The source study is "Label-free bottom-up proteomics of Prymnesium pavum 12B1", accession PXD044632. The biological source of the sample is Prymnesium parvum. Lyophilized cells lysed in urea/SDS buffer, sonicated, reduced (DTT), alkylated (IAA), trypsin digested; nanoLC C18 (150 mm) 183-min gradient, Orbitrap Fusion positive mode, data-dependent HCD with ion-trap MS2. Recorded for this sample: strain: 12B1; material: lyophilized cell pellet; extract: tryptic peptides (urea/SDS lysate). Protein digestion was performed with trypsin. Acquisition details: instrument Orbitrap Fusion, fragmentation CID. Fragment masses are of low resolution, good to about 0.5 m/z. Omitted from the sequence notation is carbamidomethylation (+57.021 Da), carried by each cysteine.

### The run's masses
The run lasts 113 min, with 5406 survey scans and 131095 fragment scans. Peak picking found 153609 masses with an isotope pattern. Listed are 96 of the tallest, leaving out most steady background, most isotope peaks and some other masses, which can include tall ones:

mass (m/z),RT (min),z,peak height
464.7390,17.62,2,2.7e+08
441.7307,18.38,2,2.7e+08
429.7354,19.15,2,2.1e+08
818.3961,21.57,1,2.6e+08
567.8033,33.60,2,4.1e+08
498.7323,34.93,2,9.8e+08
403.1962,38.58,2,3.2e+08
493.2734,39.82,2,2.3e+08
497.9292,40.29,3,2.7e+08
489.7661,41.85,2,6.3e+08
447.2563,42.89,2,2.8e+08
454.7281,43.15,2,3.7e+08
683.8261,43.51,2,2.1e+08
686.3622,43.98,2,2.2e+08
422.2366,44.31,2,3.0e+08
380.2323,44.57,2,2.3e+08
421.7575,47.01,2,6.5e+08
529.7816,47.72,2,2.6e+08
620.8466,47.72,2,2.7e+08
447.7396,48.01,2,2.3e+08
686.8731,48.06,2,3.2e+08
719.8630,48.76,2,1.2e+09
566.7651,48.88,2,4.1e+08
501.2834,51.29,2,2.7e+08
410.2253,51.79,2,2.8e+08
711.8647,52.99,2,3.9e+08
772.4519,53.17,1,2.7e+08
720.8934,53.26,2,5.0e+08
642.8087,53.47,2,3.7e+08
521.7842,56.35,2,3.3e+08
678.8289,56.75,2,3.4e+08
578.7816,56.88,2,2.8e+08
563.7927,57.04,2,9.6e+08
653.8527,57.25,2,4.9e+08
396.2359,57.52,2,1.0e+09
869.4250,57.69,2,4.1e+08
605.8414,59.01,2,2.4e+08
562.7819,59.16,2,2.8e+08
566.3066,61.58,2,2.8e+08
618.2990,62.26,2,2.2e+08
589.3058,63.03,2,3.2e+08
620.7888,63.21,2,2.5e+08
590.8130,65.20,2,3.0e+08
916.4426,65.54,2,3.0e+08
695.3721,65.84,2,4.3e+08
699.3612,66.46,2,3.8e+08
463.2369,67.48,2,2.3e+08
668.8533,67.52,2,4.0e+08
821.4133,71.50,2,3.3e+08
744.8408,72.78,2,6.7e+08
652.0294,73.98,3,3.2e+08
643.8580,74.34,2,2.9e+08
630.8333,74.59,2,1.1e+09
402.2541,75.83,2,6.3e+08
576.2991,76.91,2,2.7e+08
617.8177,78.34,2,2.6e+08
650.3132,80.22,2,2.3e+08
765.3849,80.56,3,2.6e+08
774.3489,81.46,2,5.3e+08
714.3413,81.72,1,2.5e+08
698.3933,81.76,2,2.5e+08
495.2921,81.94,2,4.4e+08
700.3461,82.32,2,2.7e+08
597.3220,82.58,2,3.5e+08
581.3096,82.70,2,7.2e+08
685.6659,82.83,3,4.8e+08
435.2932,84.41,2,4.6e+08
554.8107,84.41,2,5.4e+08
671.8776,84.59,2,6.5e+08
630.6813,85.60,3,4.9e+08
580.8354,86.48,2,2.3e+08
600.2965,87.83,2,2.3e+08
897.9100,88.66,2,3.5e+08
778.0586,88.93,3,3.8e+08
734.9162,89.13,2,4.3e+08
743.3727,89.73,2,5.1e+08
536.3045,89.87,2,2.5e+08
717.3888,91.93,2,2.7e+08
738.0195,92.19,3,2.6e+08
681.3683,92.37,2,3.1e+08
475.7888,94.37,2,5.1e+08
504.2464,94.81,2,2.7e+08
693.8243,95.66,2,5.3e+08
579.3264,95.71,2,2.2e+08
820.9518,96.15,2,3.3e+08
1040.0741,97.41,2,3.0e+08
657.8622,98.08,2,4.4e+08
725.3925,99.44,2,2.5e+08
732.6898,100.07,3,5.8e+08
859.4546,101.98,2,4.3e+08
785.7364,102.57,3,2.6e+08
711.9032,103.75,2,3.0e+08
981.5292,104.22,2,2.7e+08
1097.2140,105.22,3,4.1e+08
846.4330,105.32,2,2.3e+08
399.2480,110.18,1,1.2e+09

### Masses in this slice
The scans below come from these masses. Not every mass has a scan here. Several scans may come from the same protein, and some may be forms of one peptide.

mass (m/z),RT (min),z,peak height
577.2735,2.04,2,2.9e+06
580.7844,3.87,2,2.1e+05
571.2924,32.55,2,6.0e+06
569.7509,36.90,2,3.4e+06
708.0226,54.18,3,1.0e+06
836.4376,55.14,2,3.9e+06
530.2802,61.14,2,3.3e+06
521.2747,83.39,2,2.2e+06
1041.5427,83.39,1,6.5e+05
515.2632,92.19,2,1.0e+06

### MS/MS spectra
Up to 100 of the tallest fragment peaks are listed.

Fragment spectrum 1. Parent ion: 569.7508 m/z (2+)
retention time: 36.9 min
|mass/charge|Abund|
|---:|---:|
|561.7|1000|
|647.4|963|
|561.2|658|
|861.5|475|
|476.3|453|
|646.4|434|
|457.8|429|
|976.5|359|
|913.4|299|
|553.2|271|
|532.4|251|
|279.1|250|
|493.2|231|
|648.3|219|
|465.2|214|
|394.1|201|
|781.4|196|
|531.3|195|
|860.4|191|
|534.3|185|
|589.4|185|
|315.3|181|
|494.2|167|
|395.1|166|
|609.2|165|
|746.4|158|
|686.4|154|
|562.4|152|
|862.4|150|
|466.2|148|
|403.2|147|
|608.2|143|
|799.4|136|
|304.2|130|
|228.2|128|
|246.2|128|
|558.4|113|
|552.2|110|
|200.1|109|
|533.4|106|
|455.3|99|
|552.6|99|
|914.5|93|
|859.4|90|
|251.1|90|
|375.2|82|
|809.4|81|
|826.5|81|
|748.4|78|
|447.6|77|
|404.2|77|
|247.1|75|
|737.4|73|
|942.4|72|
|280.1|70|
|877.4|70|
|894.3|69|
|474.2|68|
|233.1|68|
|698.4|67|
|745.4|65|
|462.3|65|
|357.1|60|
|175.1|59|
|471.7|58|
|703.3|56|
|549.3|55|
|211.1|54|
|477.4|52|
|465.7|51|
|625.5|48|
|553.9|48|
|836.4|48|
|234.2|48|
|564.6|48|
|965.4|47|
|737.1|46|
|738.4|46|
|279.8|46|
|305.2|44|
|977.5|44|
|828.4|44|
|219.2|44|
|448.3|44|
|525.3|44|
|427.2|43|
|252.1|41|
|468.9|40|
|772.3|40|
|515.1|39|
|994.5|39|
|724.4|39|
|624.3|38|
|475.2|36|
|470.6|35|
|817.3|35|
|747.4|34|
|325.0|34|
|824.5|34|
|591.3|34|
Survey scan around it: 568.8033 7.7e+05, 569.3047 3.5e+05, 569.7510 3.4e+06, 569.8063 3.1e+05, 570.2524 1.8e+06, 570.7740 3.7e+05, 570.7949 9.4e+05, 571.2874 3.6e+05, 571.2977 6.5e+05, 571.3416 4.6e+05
Likeliest peptide: YDDVDGAVER (prob. 99%)
Fragment ions:
| m/z | ion |
|---|---|
| 175.1 | y1 |
| 304.2 | y2 |
| 403.2 | y3 |
| 474.2 | y4 |
| 531.3 | y5 |
| 646.4 | y6 |
| 745.4 | y7 |
| 860.4 | y8 |
| 279.1 | b2 |
| 394.1 | b3 |
| 493.2 | b4 |
| 608.2 | b5 |
| 817.3 | b8-H2O |
| 251.1 | a2 |
| 465.2 | a4 |
| 561.7 | p-NH3++ |

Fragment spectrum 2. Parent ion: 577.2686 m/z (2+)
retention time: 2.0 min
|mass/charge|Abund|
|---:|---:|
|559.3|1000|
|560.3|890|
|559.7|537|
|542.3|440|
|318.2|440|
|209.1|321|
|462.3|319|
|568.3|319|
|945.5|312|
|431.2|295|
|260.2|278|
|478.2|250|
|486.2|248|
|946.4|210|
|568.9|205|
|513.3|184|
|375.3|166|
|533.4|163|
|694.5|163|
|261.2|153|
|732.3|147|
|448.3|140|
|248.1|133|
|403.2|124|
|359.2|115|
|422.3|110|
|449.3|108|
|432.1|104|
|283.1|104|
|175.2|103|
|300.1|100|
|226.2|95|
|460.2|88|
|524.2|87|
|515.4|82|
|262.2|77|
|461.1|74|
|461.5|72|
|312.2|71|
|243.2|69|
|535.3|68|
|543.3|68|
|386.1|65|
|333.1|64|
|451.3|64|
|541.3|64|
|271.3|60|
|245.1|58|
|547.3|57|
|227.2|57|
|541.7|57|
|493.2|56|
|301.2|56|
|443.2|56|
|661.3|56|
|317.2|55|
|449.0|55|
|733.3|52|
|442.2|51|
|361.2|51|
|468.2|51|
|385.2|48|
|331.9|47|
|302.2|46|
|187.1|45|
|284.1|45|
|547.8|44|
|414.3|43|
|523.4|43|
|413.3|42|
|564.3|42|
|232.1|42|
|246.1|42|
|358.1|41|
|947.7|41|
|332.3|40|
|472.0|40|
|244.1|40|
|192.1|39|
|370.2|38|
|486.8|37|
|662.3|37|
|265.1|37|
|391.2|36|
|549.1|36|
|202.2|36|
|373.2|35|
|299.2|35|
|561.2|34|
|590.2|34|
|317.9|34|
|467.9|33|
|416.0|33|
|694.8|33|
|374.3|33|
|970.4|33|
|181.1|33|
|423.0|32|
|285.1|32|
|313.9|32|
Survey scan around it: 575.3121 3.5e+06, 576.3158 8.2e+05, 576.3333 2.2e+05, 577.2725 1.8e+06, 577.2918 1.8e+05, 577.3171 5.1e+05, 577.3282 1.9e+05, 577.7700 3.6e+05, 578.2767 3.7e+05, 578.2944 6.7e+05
Likeliest peptide: AHGGVAAEGGGDR (prob. 99%)
Fragment ions:
| m/z | ion |
|---|---|
| 175.2 | y1 |
| 590.2 | y6 |
| 661.3 | y7 |
| 732.3 | y8 |
| 945.5 | y11 |
| 209.1 | b2 |
| 422.3 | b5 |
| 493.2 | b6 |
| 564.3 | b7 |
| 443.2 | y5-H2O |
| 248.1 | b3-H2O |
| 181.1 | a2 |
| 568.3 | p-H2O++ |
| 733.3 | y8 isotope |
| 946.4 | y11 isotope |

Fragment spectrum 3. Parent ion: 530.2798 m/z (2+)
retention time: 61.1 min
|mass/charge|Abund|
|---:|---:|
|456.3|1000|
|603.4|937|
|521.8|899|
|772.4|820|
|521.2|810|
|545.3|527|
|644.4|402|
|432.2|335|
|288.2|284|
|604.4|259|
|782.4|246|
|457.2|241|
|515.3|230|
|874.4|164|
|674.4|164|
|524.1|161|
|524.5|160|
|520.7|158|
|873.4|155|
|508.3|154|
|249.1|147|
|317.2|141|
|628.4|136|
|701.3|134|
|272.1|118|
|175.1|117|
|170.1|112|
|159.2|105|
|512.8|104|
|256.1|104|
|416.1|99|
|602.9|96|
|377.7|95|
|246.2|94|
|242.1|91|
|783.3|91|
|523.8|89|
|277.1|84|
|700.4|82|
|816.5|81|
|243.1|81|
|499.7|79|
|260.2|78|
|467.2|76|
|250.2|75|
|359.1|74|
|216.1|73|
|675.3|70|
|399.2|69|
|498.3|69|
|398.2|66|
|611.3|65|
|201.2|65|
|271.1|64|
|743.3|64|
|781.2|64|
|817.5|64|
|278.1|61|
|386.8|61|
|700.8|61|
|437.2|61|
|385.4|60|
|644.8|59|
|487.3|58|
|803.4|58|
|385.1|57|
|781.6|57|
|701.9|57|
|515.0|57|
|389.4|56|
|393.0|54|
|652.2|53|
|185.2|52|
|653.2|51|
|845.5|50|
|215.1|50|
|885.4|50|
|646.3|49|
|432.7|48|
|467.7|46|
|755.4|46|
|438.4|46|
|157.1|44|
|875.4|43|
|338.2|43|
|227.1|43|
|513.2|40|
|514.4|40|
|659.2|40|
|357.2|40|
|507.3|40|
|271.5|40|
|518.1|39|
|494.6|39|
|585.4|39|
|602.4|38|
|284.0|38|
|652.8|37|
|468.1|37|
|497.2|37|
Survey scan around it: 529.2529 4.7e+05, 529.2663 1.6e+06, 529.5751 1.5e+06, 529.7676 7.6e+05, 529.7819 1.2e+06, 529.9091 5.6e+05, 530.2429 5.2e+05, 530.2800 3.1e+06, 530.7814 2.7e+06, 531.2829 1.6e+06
Likeliest peptide: WTQVLDAAR (prob. 99%)
Fragment ions:
| m/z | ion |
|---|---|
| 175.1 | y1 |
| 246.2 | y2 |
| 317.2 | y3 |
| 432.2 | y4 |
| 545.3 | y5 |
| 644.4 | y6 |
| 772.4 | y7 |
| 873.4 | y8 |
| 288.2 | b2 |
| 416.1 | b3 |
| 515.3 | b4 |
| 628.4 | b5 |
| 743.3 | b6 |
| 885.4 | b8 |
| 157.1 | y1-H2O |
| 755.4 | y7-NH3 |
| 398.2 | b3-H2O |
| 399.2 | b3-NH3 |
| 497.2 | b4-H2O |
| 498.3 | b4-NH3 |
| 611.3 | b5-NH3 |
| 260.2 | a2 |
| 521.8 | p-H2O++ |

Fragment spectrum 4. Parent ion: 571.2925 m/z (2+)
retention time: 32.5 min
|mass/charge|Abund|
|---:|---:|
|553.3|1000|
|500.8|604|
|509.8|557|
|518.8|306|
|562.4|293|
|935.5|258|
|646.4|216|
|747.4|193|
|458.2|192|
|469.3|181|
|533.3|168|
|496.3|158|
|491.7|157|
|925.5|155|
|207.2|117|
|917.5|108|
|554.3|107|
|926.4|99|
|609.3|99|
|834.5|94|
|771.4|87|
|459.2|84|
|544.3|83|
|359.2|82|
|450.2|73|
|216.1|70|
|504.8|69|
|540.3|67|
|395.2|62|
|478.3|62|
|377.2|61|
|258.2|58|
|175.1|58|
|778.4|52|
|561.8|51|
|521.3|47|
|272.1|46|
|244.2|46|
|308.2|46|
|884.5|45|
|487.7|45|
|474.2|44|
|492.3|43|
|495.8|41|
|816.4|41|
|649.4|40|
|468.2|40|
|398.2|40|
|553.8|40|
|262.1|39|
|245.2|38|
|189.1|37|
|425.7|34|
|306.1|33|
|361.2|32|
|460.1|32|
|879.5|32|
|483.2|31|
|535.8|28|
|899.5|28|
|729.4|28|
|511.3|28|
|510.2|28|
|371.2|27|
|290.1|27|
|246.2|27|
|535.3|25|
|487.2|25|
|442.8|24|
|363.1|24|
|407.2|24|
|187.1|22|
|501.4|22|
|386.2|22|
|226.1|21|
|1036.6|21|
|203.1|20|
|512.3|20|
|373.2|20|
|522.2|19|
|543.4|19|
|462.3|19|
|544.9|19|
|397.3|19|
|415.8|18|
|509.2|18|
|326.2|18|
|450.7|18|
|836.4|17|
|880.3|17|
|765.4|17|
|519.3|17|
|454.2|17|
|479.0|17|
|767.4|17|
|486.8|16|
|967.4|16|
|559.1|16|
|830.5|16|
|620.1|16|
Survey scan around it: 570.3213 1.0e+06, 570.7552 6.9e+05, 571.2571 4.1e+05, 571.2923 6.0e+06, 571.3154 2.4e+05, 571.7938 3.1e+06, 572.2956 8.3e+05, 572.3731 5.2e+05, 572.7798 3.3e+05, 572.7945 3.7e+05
Likeliest peptide: APHAGVLTSTTS (prob. 99%)
Fragment ions:
| m/z | ion |
|---|---|
| 207.2 | y2 |
| 308.2 | y3 |
| 395.2 | y4 |
| 496.3 | y5 |
| 609.3 | y6 |
| 535.8 | y11++ |
| 306.1 | b3 |
| 533.3 | b6 |
| 646.4 | b7 |
| 747.4 | b8 |
| 834.5 | b9 |
| 935.5 | b10 |
| 1036.6 | b11 |
| 518.8 | b11++ |
| 359.2 | b4-H2O |
| 729.4 | b8-H2O |
| 816.4 | b9-H2O |
| 917.5 | b10-H2O |
| 562.4 | p-H2O++ |

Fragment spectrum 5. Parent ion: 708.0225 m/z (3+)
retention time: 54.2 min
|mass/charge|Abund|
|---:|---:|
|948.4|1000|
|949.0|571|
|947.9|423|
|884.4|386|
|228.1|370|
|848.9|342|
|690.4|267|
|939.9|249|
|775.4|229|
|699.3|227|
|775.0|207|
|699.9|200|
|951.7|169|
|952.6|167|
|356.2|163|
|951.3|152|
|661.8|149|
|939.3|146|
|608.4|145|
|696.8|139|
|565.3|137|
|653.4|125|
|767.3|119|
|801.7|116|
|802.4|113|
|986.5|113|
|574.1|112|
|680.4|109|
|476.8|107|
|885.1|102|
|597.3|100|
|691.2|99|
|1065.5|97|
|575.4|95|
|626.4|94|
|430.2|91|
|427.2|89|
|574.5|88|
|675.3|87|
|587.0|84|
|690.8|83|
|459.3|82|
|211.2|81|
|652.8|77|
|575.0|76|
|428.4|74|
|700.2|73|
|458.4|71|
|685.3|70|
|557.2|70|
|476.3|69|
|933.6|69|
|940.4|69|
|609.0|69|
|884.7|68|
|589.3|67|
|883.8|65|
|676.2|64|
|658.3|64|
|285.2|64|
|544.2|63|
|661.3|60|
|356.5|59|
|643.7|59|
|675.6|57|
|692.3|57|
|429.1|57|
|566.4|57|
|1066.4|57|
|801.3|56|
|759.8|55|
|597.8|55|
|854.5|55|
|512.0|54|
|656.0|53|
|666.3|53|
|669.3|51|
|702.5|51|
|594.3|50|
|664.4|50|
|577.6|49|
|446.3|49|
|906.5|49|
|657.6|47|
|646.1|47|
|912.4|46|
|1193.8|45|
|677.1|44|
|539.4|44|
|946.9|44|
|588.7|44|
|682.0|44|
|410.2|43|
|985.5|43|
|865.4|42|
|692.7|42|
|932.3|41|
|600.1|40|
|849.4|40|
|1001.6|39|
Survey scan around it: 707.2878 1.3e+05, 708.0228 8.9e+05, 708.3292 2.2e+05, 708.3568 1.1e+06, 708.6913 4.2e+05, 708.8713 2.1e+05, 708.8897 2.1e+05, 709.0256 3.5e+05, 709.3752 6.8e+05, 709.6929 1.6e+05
Likeliest peptide: VQQAFQVQQNPSSDPAHIK (prob. 99%)
Fragment ions:
| m/z | ion |
|---|---|
| 565.3 | y5 |
| 680.4 | y6 |
| 767.3 | y7 |
| 951.3 | y9 |
| 476.3 | y9++ |
| 1065.5 | y10 |
| 597.3 | y11++ |
| 661.8 | y12++ |
| 775.0 | y14++ |
| 848.9 | y15++ |
| 884.4 | y16++ |
| 948.4 | y17++ |
| 675.3 | y18+++ |
| 228.1 | b2 |
| 356.2 | b3 |
| 427.2 | b4 |
| 574.1 | b5 |
| 801.3 | b7 |
| 211.2 | b2-NH3 |
| 410.2 | b4-NH3 |
| 557.2 | b5-NH3 |
| 685.3 | b6-NH3 |
| 912.4 | b8-NH3 |
| 566.4 | y5 isotope |
| 1066.4 | y10 isotope |

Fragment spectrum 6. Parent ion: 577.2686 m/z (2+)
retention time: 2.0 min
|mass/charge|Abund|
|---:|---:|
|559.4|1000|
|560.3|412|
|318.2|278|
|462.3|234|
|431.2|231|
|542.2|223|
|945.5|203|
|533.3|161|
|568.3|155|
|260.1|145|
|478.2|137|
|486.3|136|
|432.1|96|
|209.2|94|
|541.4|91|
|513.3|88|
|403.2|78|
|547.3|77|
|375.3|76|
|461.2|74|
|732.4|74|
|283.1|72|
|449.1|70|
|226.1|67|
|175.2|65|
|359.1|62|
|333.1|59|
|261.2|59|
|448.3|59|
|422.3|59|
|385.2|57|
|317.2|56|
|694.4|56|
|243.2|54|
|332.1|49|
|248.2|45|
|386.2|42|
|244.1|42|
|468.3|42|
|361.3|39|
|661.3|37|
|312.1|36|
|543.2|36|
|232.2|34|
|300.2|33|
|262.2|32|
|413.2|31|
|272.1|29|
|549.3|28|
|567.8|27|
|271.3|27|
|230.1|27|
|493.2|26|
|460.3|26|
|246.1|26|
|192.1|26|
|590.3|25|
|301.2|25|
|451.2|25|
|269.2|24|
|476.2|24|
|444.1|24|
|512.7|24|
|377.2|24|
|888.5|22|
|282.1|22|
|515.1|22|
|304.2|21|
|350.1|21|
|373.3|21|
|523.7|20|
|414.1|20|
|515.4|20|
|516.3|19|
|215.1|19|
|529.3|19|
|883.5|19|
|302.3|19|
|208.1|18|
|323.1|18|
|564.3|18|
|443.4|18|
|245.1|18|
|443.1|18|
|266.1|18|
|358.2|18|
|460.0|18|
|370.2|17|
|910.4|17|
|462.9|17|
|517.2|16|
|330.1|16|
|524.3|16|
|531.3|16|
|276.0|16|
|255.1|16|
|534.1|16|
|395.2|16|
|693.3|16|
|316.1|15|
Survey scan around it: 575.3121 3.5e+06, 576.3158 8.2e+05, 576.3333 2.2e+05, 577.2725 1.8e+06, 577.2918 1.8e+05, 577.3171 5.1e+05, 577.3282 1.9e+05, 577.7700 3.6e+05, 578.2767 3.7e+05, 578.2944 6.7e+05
Same precursor as scan 2 and at about the same time. Shared peaks include scan 2's b2, b5, b6, y1, y6, y7 and y11.
Likeliest peptide: AHGGVAAEGGGDR (prob. 99%)
Fragment ions:
| m/z | ion |
|---|---|
| 175.2 | y1 |
| 461.2 | y5 |
| 590.3 | y6 |
| 661.3 | y7 |
| 888.5 | y10 |
| 945.5 | y11 |
| 542.2 | y12++ |
| 209.2 | b2 |
| 422.3 | b5 |
| 493.2 | b6 |
| 272.1 | y2-H2O |
| 248.2 | b3-H2O |
| 568.3 | p-H2O++ |

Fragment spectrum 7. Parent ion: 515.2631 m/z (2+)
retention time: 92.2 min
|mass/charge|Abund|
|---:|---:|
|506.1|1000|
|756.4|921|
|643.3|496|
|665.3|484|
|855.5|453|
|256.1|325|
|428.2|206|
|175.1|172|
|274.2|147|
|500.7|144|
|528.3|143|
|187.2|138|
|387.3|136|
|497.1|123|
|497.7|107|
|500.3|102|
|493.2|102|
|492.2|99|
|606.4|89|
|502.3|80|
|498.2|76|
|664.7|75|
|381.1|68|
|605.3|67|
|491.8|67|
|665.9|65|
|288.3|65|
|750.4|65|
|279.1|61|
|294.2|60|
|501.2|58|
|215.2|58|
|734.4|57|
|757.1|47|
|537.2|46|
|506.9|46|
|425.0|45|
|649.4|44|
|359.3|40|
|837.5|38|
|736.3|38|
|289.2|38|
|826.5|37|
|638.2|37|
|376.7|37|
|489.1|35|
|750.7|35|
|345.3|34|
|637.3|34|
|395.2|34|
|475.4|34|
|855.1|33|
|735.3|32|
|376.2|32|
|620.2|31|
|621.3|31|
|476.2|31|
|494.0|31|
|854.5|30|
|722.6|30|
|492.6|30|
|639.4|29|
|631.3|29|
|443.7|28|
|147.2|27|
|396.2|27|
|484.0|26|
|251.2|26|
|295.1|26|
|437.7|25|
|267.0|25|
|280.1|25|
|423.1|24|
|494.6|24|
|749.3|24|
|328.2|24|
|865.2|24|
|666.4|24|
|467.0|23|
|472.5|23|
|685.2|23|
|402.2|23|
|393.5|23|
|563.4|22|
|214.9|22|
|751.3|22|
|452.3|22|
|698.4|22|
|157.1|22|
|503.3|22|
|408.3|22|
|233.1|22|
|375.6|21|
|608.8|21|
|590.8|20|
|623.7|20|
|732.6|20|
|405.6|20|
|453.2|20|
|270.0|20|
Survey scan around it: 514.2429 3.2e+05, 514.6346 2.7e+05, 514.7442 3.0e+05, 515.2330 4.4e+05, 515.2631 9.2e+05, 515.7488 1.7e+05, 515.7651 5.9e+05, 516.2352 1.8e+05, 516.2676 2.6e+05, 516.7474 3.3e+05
Likeliest peptide: SSVLDFSFK (prob. 99%)
Fragment ions:
| m/z | ion |
|---|---|
| 294.2 | y2 |
| 381.1 | y3 |
| 528.3 | y4 |
| 643.3 | y5 |
| 756.4 | y6 |
| 855.5 | y7 |
| 428.2 | y7++ |
| 175.1 | b2 |
| 274.2 | b3 |
| 387.3 | b4 |
| 502.3 | b5 |
| 649.4 | b6 |
| 736.3 | b7 |
| 837.5 | y7-H2O |
| 157.1 | b2-H2O |
| 256.1 | b3-H2O |
| 506.1 | p-H2O++ |
| 503.3 | b5 isotope |

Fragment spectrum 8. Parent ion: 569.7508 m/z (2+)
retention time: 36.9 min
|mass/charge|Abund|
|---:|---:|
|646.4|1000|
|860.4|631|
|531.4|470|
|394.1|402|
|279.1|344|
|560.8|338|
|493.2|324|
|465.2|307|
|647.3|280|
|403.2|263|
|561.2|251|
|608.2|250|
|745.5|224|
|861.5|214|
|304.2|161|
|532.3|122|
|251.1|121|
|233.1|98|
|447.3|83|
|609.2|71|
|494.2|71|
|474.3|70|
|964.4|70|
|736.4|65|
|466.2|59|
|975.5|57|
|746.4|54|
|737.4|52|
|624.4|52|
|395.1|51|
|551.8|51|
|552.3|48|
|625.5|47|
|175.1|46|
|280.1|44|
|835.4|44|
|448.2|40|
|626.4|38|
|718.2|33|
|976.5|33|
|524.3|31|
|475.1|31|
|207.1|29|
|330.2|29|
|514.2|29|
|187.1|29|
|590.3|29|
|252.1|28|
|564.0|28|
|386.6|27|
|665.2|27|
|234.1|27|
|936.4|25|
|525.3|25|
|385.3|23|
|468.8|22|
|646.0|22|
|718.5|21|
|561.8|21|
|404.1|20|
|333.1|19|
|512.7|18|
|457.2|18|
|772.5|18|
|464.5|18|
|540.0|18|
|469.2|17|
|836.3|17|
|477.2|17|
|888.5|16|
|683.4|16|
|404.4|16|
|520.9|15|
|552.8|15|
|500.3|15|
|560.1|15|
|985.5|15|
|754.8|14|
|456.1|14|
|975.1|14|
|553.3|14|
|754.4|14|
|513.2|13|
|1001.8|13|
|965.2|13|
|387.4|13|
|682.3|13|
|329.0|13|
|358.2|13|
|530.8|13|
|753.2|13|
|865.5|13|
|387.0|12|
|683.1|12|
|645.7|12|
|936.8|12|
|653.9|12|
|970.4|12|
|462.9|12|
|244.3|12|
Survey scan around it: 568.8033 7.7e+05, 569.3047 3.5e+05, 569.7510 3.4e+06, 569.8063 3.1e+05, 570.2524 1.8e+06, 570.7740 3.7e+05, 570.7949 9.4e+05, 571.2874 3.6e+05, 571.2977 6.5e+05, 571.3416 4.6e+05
The same precursor as scan 1 and at about the same time. Shared peaks include scan 1's y1, y2, y3, y4, y5, y6, y7 and y8.
Likeliest peptide: YDDVDGAVER (prob. 99%)
Fragment ions:
| m/z | ion |
|---|---|
| 175.1 | y1 |
| 304.2 | y2 |
| 403.2 | y3 |
| 474.3 | y4 |
| 531.4 | y5 |
| 646.4 | y6 |
| 745.5 | y7 |
| 860.4 | y8 |
| 975.5 | y9 |
| 279.1 | b2 |
| 394.1 | b3 |
| 493.2 | b4 |
| 608.2 | b5 |
| 665.2 | b6 |
| 736.4 | b7 |
| 835.4 | b8 |
| 964.4 | b9 |
| 385.3 | y3-H2O |
| 514.2 | y5-NH3 |
| 590.3 | b5-H2O |
| 251.1 | a2 |
| 465.2 | a4 |
| 936.4 | a9 |
| 560.8 | p-H2O++ |
| 395.1 | b3 isotope |
| 404.1 | y3 isotope |
| 494.2 | b4 isotope |
| 532.3 | y5 isotope |
| 609.2 | b5 isotope |
| 746.4 | y7 isotope |
| 836.3 | b8 isotope |
| 861.5 | y8 isotope |
| 976.5 | y9 isotope |

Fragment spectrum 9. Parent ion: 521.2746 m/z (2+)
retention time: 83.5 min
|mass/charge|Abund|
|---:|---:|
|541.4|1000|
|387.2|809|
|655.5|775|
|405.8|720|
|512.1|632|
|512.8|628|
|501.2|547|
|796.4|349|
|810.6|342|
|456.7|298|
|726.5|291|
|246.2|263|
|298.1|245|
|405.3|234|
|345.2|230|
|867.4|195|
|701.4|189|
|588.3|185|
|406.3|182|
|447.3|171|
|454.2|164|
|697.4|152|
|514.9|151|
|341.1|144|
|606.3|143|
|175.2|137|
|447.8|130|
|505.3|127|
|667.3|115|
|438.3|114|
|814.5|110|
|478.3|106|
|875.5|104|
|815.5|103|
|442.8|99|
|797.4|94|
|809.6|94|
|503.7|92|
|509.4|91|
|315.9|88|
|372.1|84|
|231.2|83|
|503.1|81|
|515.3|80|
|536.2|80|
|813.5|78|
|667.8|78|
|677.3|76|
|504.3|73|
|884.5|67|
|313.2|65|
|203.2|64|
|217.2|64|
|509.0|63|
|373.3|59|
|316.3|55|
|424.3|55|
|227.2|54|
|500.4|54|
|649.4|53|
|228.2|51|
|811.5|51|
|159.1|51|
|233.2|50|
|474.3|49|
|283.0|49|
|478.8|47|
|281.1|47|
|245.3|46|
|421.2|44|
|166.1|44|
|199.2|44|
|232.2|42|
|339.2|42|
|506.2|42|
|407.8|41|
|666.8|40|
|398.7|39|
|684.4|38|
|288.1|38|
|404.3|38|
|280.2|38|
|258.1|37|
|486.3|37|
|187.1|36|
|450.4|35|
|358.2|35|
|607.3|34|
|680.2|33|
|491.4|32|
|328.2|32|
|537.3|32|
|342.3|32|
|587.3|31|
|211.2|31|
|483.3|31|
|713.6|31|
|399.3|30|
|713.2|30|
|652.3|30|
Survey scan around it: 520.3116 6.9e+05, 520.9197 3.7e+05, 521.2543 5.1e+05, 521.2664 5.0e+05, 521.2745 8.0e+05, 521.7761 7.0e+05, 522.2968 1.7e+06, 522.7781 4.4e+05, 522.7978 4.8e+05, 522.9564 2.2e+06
Likeliest peptide: [Acetyl]-SWANPVVAR (prob. 99%)
Fragment ions:
| m/z | ion |
|---|---|
| 175.2 | y1 |
| 246.2 | y2 |
| 345.2 | y3 |
| 541.4 | y5 |
| 655.5 | y6 |
| 726.5 | y7 |
| 316.3 | b2 |
| 387.2 | b3 |
| 501.2 | b4 |
| 697.4 | b6 |
| 796.4 | b7 |
| 867.4 | b8 |
| 298.1 | b2-H2O |
| 483.3 | b4-H2O |
| 288.1 | a2 |
| 512.1 | p-H2O++ |
| 159.1 | Imm-W |
| 797.4 | b7 isotope |

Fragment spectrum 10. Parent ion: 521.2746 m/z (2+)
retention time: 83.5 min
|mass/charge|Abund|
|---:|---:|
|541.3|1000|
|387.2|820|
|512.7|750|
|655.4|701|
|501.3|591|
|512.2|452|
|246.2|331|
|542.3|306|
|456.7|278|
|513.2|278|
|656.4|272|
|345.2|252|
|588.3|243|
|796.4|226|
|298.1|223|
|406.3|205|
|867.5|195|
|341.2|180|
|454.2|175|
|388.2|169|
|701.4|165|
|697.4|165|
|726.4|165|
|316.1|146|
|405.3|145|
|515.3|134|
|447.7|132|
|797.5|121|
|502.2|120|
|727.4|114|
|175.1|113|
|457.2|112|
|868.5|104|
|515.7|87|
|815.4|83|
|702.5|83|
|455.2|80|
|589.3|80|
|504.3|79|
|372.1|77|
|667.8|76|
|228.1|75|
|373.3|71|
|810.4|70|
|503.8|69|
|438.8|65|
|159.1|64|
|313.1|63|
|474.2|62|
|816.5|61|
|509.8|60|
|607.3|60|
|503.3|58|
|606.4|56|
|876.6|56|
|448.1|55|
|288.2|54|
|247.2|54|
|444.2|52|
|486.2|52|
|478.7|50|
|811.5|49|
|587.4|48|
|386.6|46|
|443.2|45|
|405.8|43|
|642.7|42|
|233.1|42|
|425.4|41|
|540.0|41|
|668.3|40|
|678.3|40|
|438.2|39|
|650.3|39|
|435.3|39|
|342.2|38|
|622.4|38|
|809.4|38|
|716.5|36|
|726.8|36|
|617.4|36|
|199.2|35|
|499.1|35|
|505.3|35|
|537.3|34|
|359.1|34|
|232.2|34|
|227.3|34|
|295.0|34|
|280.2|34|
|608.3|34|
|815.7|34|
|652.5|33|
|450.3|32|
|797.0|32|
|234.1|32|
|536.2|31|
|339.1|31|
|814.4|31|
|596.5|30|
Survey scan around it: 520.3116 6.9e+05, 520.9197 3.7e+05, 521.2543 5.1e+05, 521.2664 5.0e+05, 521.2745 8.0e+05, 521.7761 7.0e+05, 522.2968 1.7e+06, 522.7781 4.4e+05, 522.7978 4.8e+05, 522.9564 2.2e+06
Same precursor as scan 9 and at about the same time. Shared peaks include scan 9's b7, b8, y1, y2, y3, y5, y6 and y7.
Likeliest peptide: [Acetyl]-SWANPVVAR (prob. 99%)
Fragment ions:
| m/z | ion |
|---|---|
| 175.1 | y1 |
| 246.2 | y2 |
| 345.2 | y3 |
| 541.3 | y5 |
| 655.4 | y6 |
| 726.4 | y7 |
| 456.7 | y8++ |
| 316.1 | b2 |
| 387.2 | b3 |
| 501.3 | b4 |
| 697.4 | b6 |
| 796.4 | b7 |
| 867.5 | b8 |
| 298.1 | b2-H2O |
| 288.2 | a2 |
| 512.7 | p-H2O++ |
| 159.1 | Imm-W |
| 388.2 | b3 isotope |
| 502.2 | b4 isotope |
| 542.3 | y5 isotope |
| 656.4 | y6 isotope |
| 868.5 | b8 isotope |

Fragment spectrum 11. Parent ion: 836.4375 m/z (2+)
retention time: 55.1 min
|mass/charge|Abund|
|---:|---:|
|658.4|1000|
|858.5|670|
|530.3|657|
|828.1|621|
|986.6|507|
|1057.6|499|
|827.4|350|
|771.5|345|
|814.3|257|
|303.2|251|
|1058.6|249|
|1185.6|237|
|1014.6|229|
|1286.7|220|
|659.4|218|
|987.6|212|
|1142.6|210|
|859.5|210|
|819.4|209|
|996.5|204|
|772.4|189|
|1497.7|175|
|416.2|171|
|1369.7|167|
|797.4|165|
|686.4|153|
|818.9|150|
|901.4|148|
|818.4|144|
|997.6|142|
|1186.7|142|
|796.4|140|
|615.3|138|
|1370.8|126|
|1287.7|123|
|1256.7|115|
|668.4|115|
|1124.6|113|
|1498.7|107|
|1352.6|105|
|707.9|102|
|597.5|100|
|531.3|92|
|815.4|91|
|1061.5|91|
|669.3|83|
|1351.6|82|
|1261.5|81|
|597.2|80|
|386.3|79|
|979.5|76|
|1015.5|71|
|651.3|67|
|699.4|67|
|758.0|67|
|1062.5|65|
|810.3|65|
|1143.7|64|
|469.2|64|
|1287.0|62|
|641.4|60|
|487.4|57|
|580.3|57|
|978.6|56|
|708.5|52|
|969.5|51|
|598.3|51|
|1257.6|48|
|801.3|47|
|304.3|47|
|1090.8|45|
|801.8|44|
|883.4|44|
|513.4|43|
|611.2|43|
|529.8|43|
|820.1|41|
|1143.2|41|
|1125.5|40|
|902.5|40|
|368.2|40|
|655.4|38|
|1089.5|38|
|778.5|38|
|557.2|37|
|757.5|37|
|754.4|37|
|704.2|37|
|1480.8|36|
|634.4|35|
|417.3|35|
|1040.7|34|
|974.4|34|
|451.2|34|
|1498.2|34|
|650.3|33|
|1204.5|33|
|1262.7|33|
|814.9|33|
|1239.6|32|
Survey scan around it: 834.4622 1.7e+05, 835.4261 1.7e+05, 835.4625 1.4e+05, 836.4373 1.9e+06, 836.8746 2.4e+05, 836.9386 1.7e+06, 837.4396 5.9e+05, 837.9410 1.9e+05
Likeliest peptide: GTVQTQAQSIQNLQR (prob. 99%)
Fragment ions:
| m/z | ion |
|---|---|
| 303.2 | y2 |
| 416.2 | y3 |
| 530.3 | y4 |
| 658.4 | y5 |
| 771.5 | y6 |
| 858.5 | y7 |
| 986.6 | y8 |
| 1057.6 | y9 |
| 1185.6 | y10 |
| 1286.7 | y11 |
| 707.9 | y12++ |
| 757.5 | y13++ |
| 386.3 | b4 |
| 487.4 | b5 |
| 615.3 | b6 |
| 686.4 | b7 |
| 814.3 | b8 |
| 901.4 | b9 |
| 1014.6 | b10 |
| 1142.6 | b11 |
| 1256.7 | b12 |
| 1369.7 | b13 |
| 1497.7 | b14 |
| 641.4 | y5-NH3 |
| 754.4 | y6-NH3 |
| 969.5 | y8-NH3 |
| 368.2 | b4-H2O |
| 469.2 | b5-H2O |
| 668.4 | b7-H2O |
| 796.4 | b8-H2O |
| 797.4 | b8-NH3 |
| 883.4 | b9-H2O |
| 996.5 | b10-H2O |
| 1124.6 | b11-H2O |
| 1239.6 | b12-NH3 |
| 1351.6 | b13-H2O |
| 1352.6 | b13-NH3 |
| 1480.8 | b14-NH3 |
| 827.4 | p-H2O++ |
| 417.3 | y3 isotope |
| 531.3 | y4 isotope |
| 659.4 | y5 isotope |
| 772.4 | y6 isotope |
| 859.5 | y7 isotope |
| 902.5 | b9 isotope |
| 987.6 | y8 isotope |
| 997.6 | b10-H2O isotope |
| 1015.5 | b10 isotope |
| 1058.6 | y9 isotope |
| 1186.7 | y10 isotope |
| 1257.6 | b12 isotope |
| 1370.8 | b13 isotope |

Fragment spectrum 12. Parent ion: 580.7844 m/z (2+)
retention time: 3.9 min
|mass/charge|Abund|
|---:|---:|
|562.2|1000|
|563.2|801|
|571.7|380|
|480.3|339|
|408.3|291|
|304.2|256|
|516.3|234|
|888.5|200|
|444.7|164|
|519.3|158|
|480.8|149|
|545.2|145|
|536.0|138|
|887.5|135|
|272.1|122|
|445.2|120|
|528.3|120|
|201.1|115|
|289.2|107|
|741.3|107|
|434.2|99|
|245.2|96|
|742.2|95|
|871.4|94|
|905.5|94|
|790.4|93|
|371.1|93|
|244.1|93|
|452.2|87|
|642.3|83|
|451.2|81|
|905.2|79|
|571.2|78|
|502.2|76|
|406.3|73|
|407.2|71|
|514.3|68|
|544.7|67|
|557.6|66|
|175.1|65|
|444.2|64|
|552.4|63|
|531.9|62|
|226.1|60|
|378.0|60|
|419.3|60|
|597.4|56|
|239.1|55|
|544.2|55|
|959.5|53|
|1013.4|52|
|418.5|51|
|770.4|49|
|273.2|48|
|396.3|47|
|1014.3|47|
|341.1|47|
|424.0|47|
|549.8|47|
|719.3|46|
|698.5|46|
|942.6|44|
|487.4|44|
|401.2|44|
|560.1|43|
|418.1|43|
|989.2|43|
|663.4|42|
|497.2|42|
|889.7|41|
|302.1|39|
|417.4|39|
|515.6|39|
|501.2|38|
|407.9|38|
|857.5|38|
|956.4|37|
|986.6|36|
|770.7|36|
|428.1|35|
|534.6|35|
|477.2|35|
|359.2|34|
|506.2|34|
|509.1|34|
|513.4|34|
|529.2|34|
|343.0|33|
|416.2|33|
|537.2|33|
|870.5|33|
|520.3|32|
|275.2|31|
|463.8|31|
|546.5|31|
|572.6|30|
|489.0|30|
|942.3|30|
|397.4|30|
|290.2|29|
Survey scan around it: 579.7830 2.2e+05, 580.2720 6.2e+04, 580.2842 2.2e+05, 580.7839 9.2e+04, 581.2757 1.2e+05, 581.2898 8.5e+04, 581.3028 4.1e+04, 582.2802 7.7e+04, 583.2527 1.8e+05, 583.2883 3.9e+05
Likeliest peptide: VRDAAEGASER (prob. 90%)
Fragment ions:
| m/z | ion |
|---|---|
| 175.1 | y1 |
| 304.2 | y2 |
| 519.3 | y5 |
| 719.3 | y7 |
| 790.4 | y8 |
| 905.5 | y9 |
| 371.1 | b3 |
| 513.4 | b5 |
| 642.3 | b6 |
| 770.4 | b8 |
| 857.5 | b9 |
| 986.6 | b10 |
| 445.2 | y4-NH3 |
| 887.5 | y9-H2O |
| 888.5 | y9-NH3 |
| 571.7 | p-H2O++ |
| 520.3 | y5 isotope |

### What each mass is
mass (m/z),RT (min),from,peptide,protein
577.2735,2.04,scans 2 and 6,AHGGVAAEGGGDR,Protein kinase A anchor protein nuclear localisation signal domain-containing protein (A0AB34K5N5)
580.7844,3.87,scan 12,VRDAAEGASER,CRAL-TRIO domain-containing protein (A0AB34JK87)
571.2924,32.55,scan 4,APHAGVLTSTTS,CRAL-TRIO domain-containing protein (A0AB34JK87)
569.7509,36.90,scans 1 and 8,YDDVDGAVER,Protein kinase A anchor protein nuclear localisation signal domain-containing protein (A0AB34K5N5)
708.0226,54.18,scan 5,VQQAFQVQQNPSSDPAHIK,Importin N-terminal domain-containing protein (A0AB34IZ60)
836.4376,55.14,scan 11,GTVQTQAQSIQNLQR,CRAL-TRIO domain-containing protein (A0AB34JK87)
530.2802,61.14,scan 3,WTQVLDAAR,Protein kinase A anchor protein nuclear localisation signal domain-containing protein (A0AB34K5N5)
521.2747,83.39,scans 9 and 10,[Acetyl]-SWANPVVAR,Protein kinase A anchor protein nuclear localisation signal domain-containing protein (A0AB34K5N5)
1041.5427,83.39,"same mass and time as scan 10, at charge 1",[Acetyl]-SWANPVVAR,Protein kinase A anchor protein nuclear localisation signal domain-containing protein (A0AB34K5N5)
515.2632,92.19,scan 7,SSVLDFSFK,Importin N-terminal domain-containing protein (A0AB34IZ60)

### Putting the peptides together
- Scans 1, 2, 3, 6, 8, 9 and 10: 4 peptides of Protein kinase A anchor protein nuclear localisation signal domain-containing protein (AB1Y20_009880, A0AB34K5N5). These scans cover residues 2-10, 90-98, 126-135 and 146-158 of its 295 residues.
- Scans 4, 11 and 12: 3 peptides of CRAL-TRIO domain-containing protein (AB1Y20_021017, A0AB34JK87). These scans cover residues 39-53, 148-158 and 418-429 of its 429 residues.
- Scans 5 and 7: 2 peptides of Importin N-terminal domain-containing protein (AB1Y20_004729, A0AB34IZ60). These scans cover residues 4-22 and 223-231 of its 963 residues.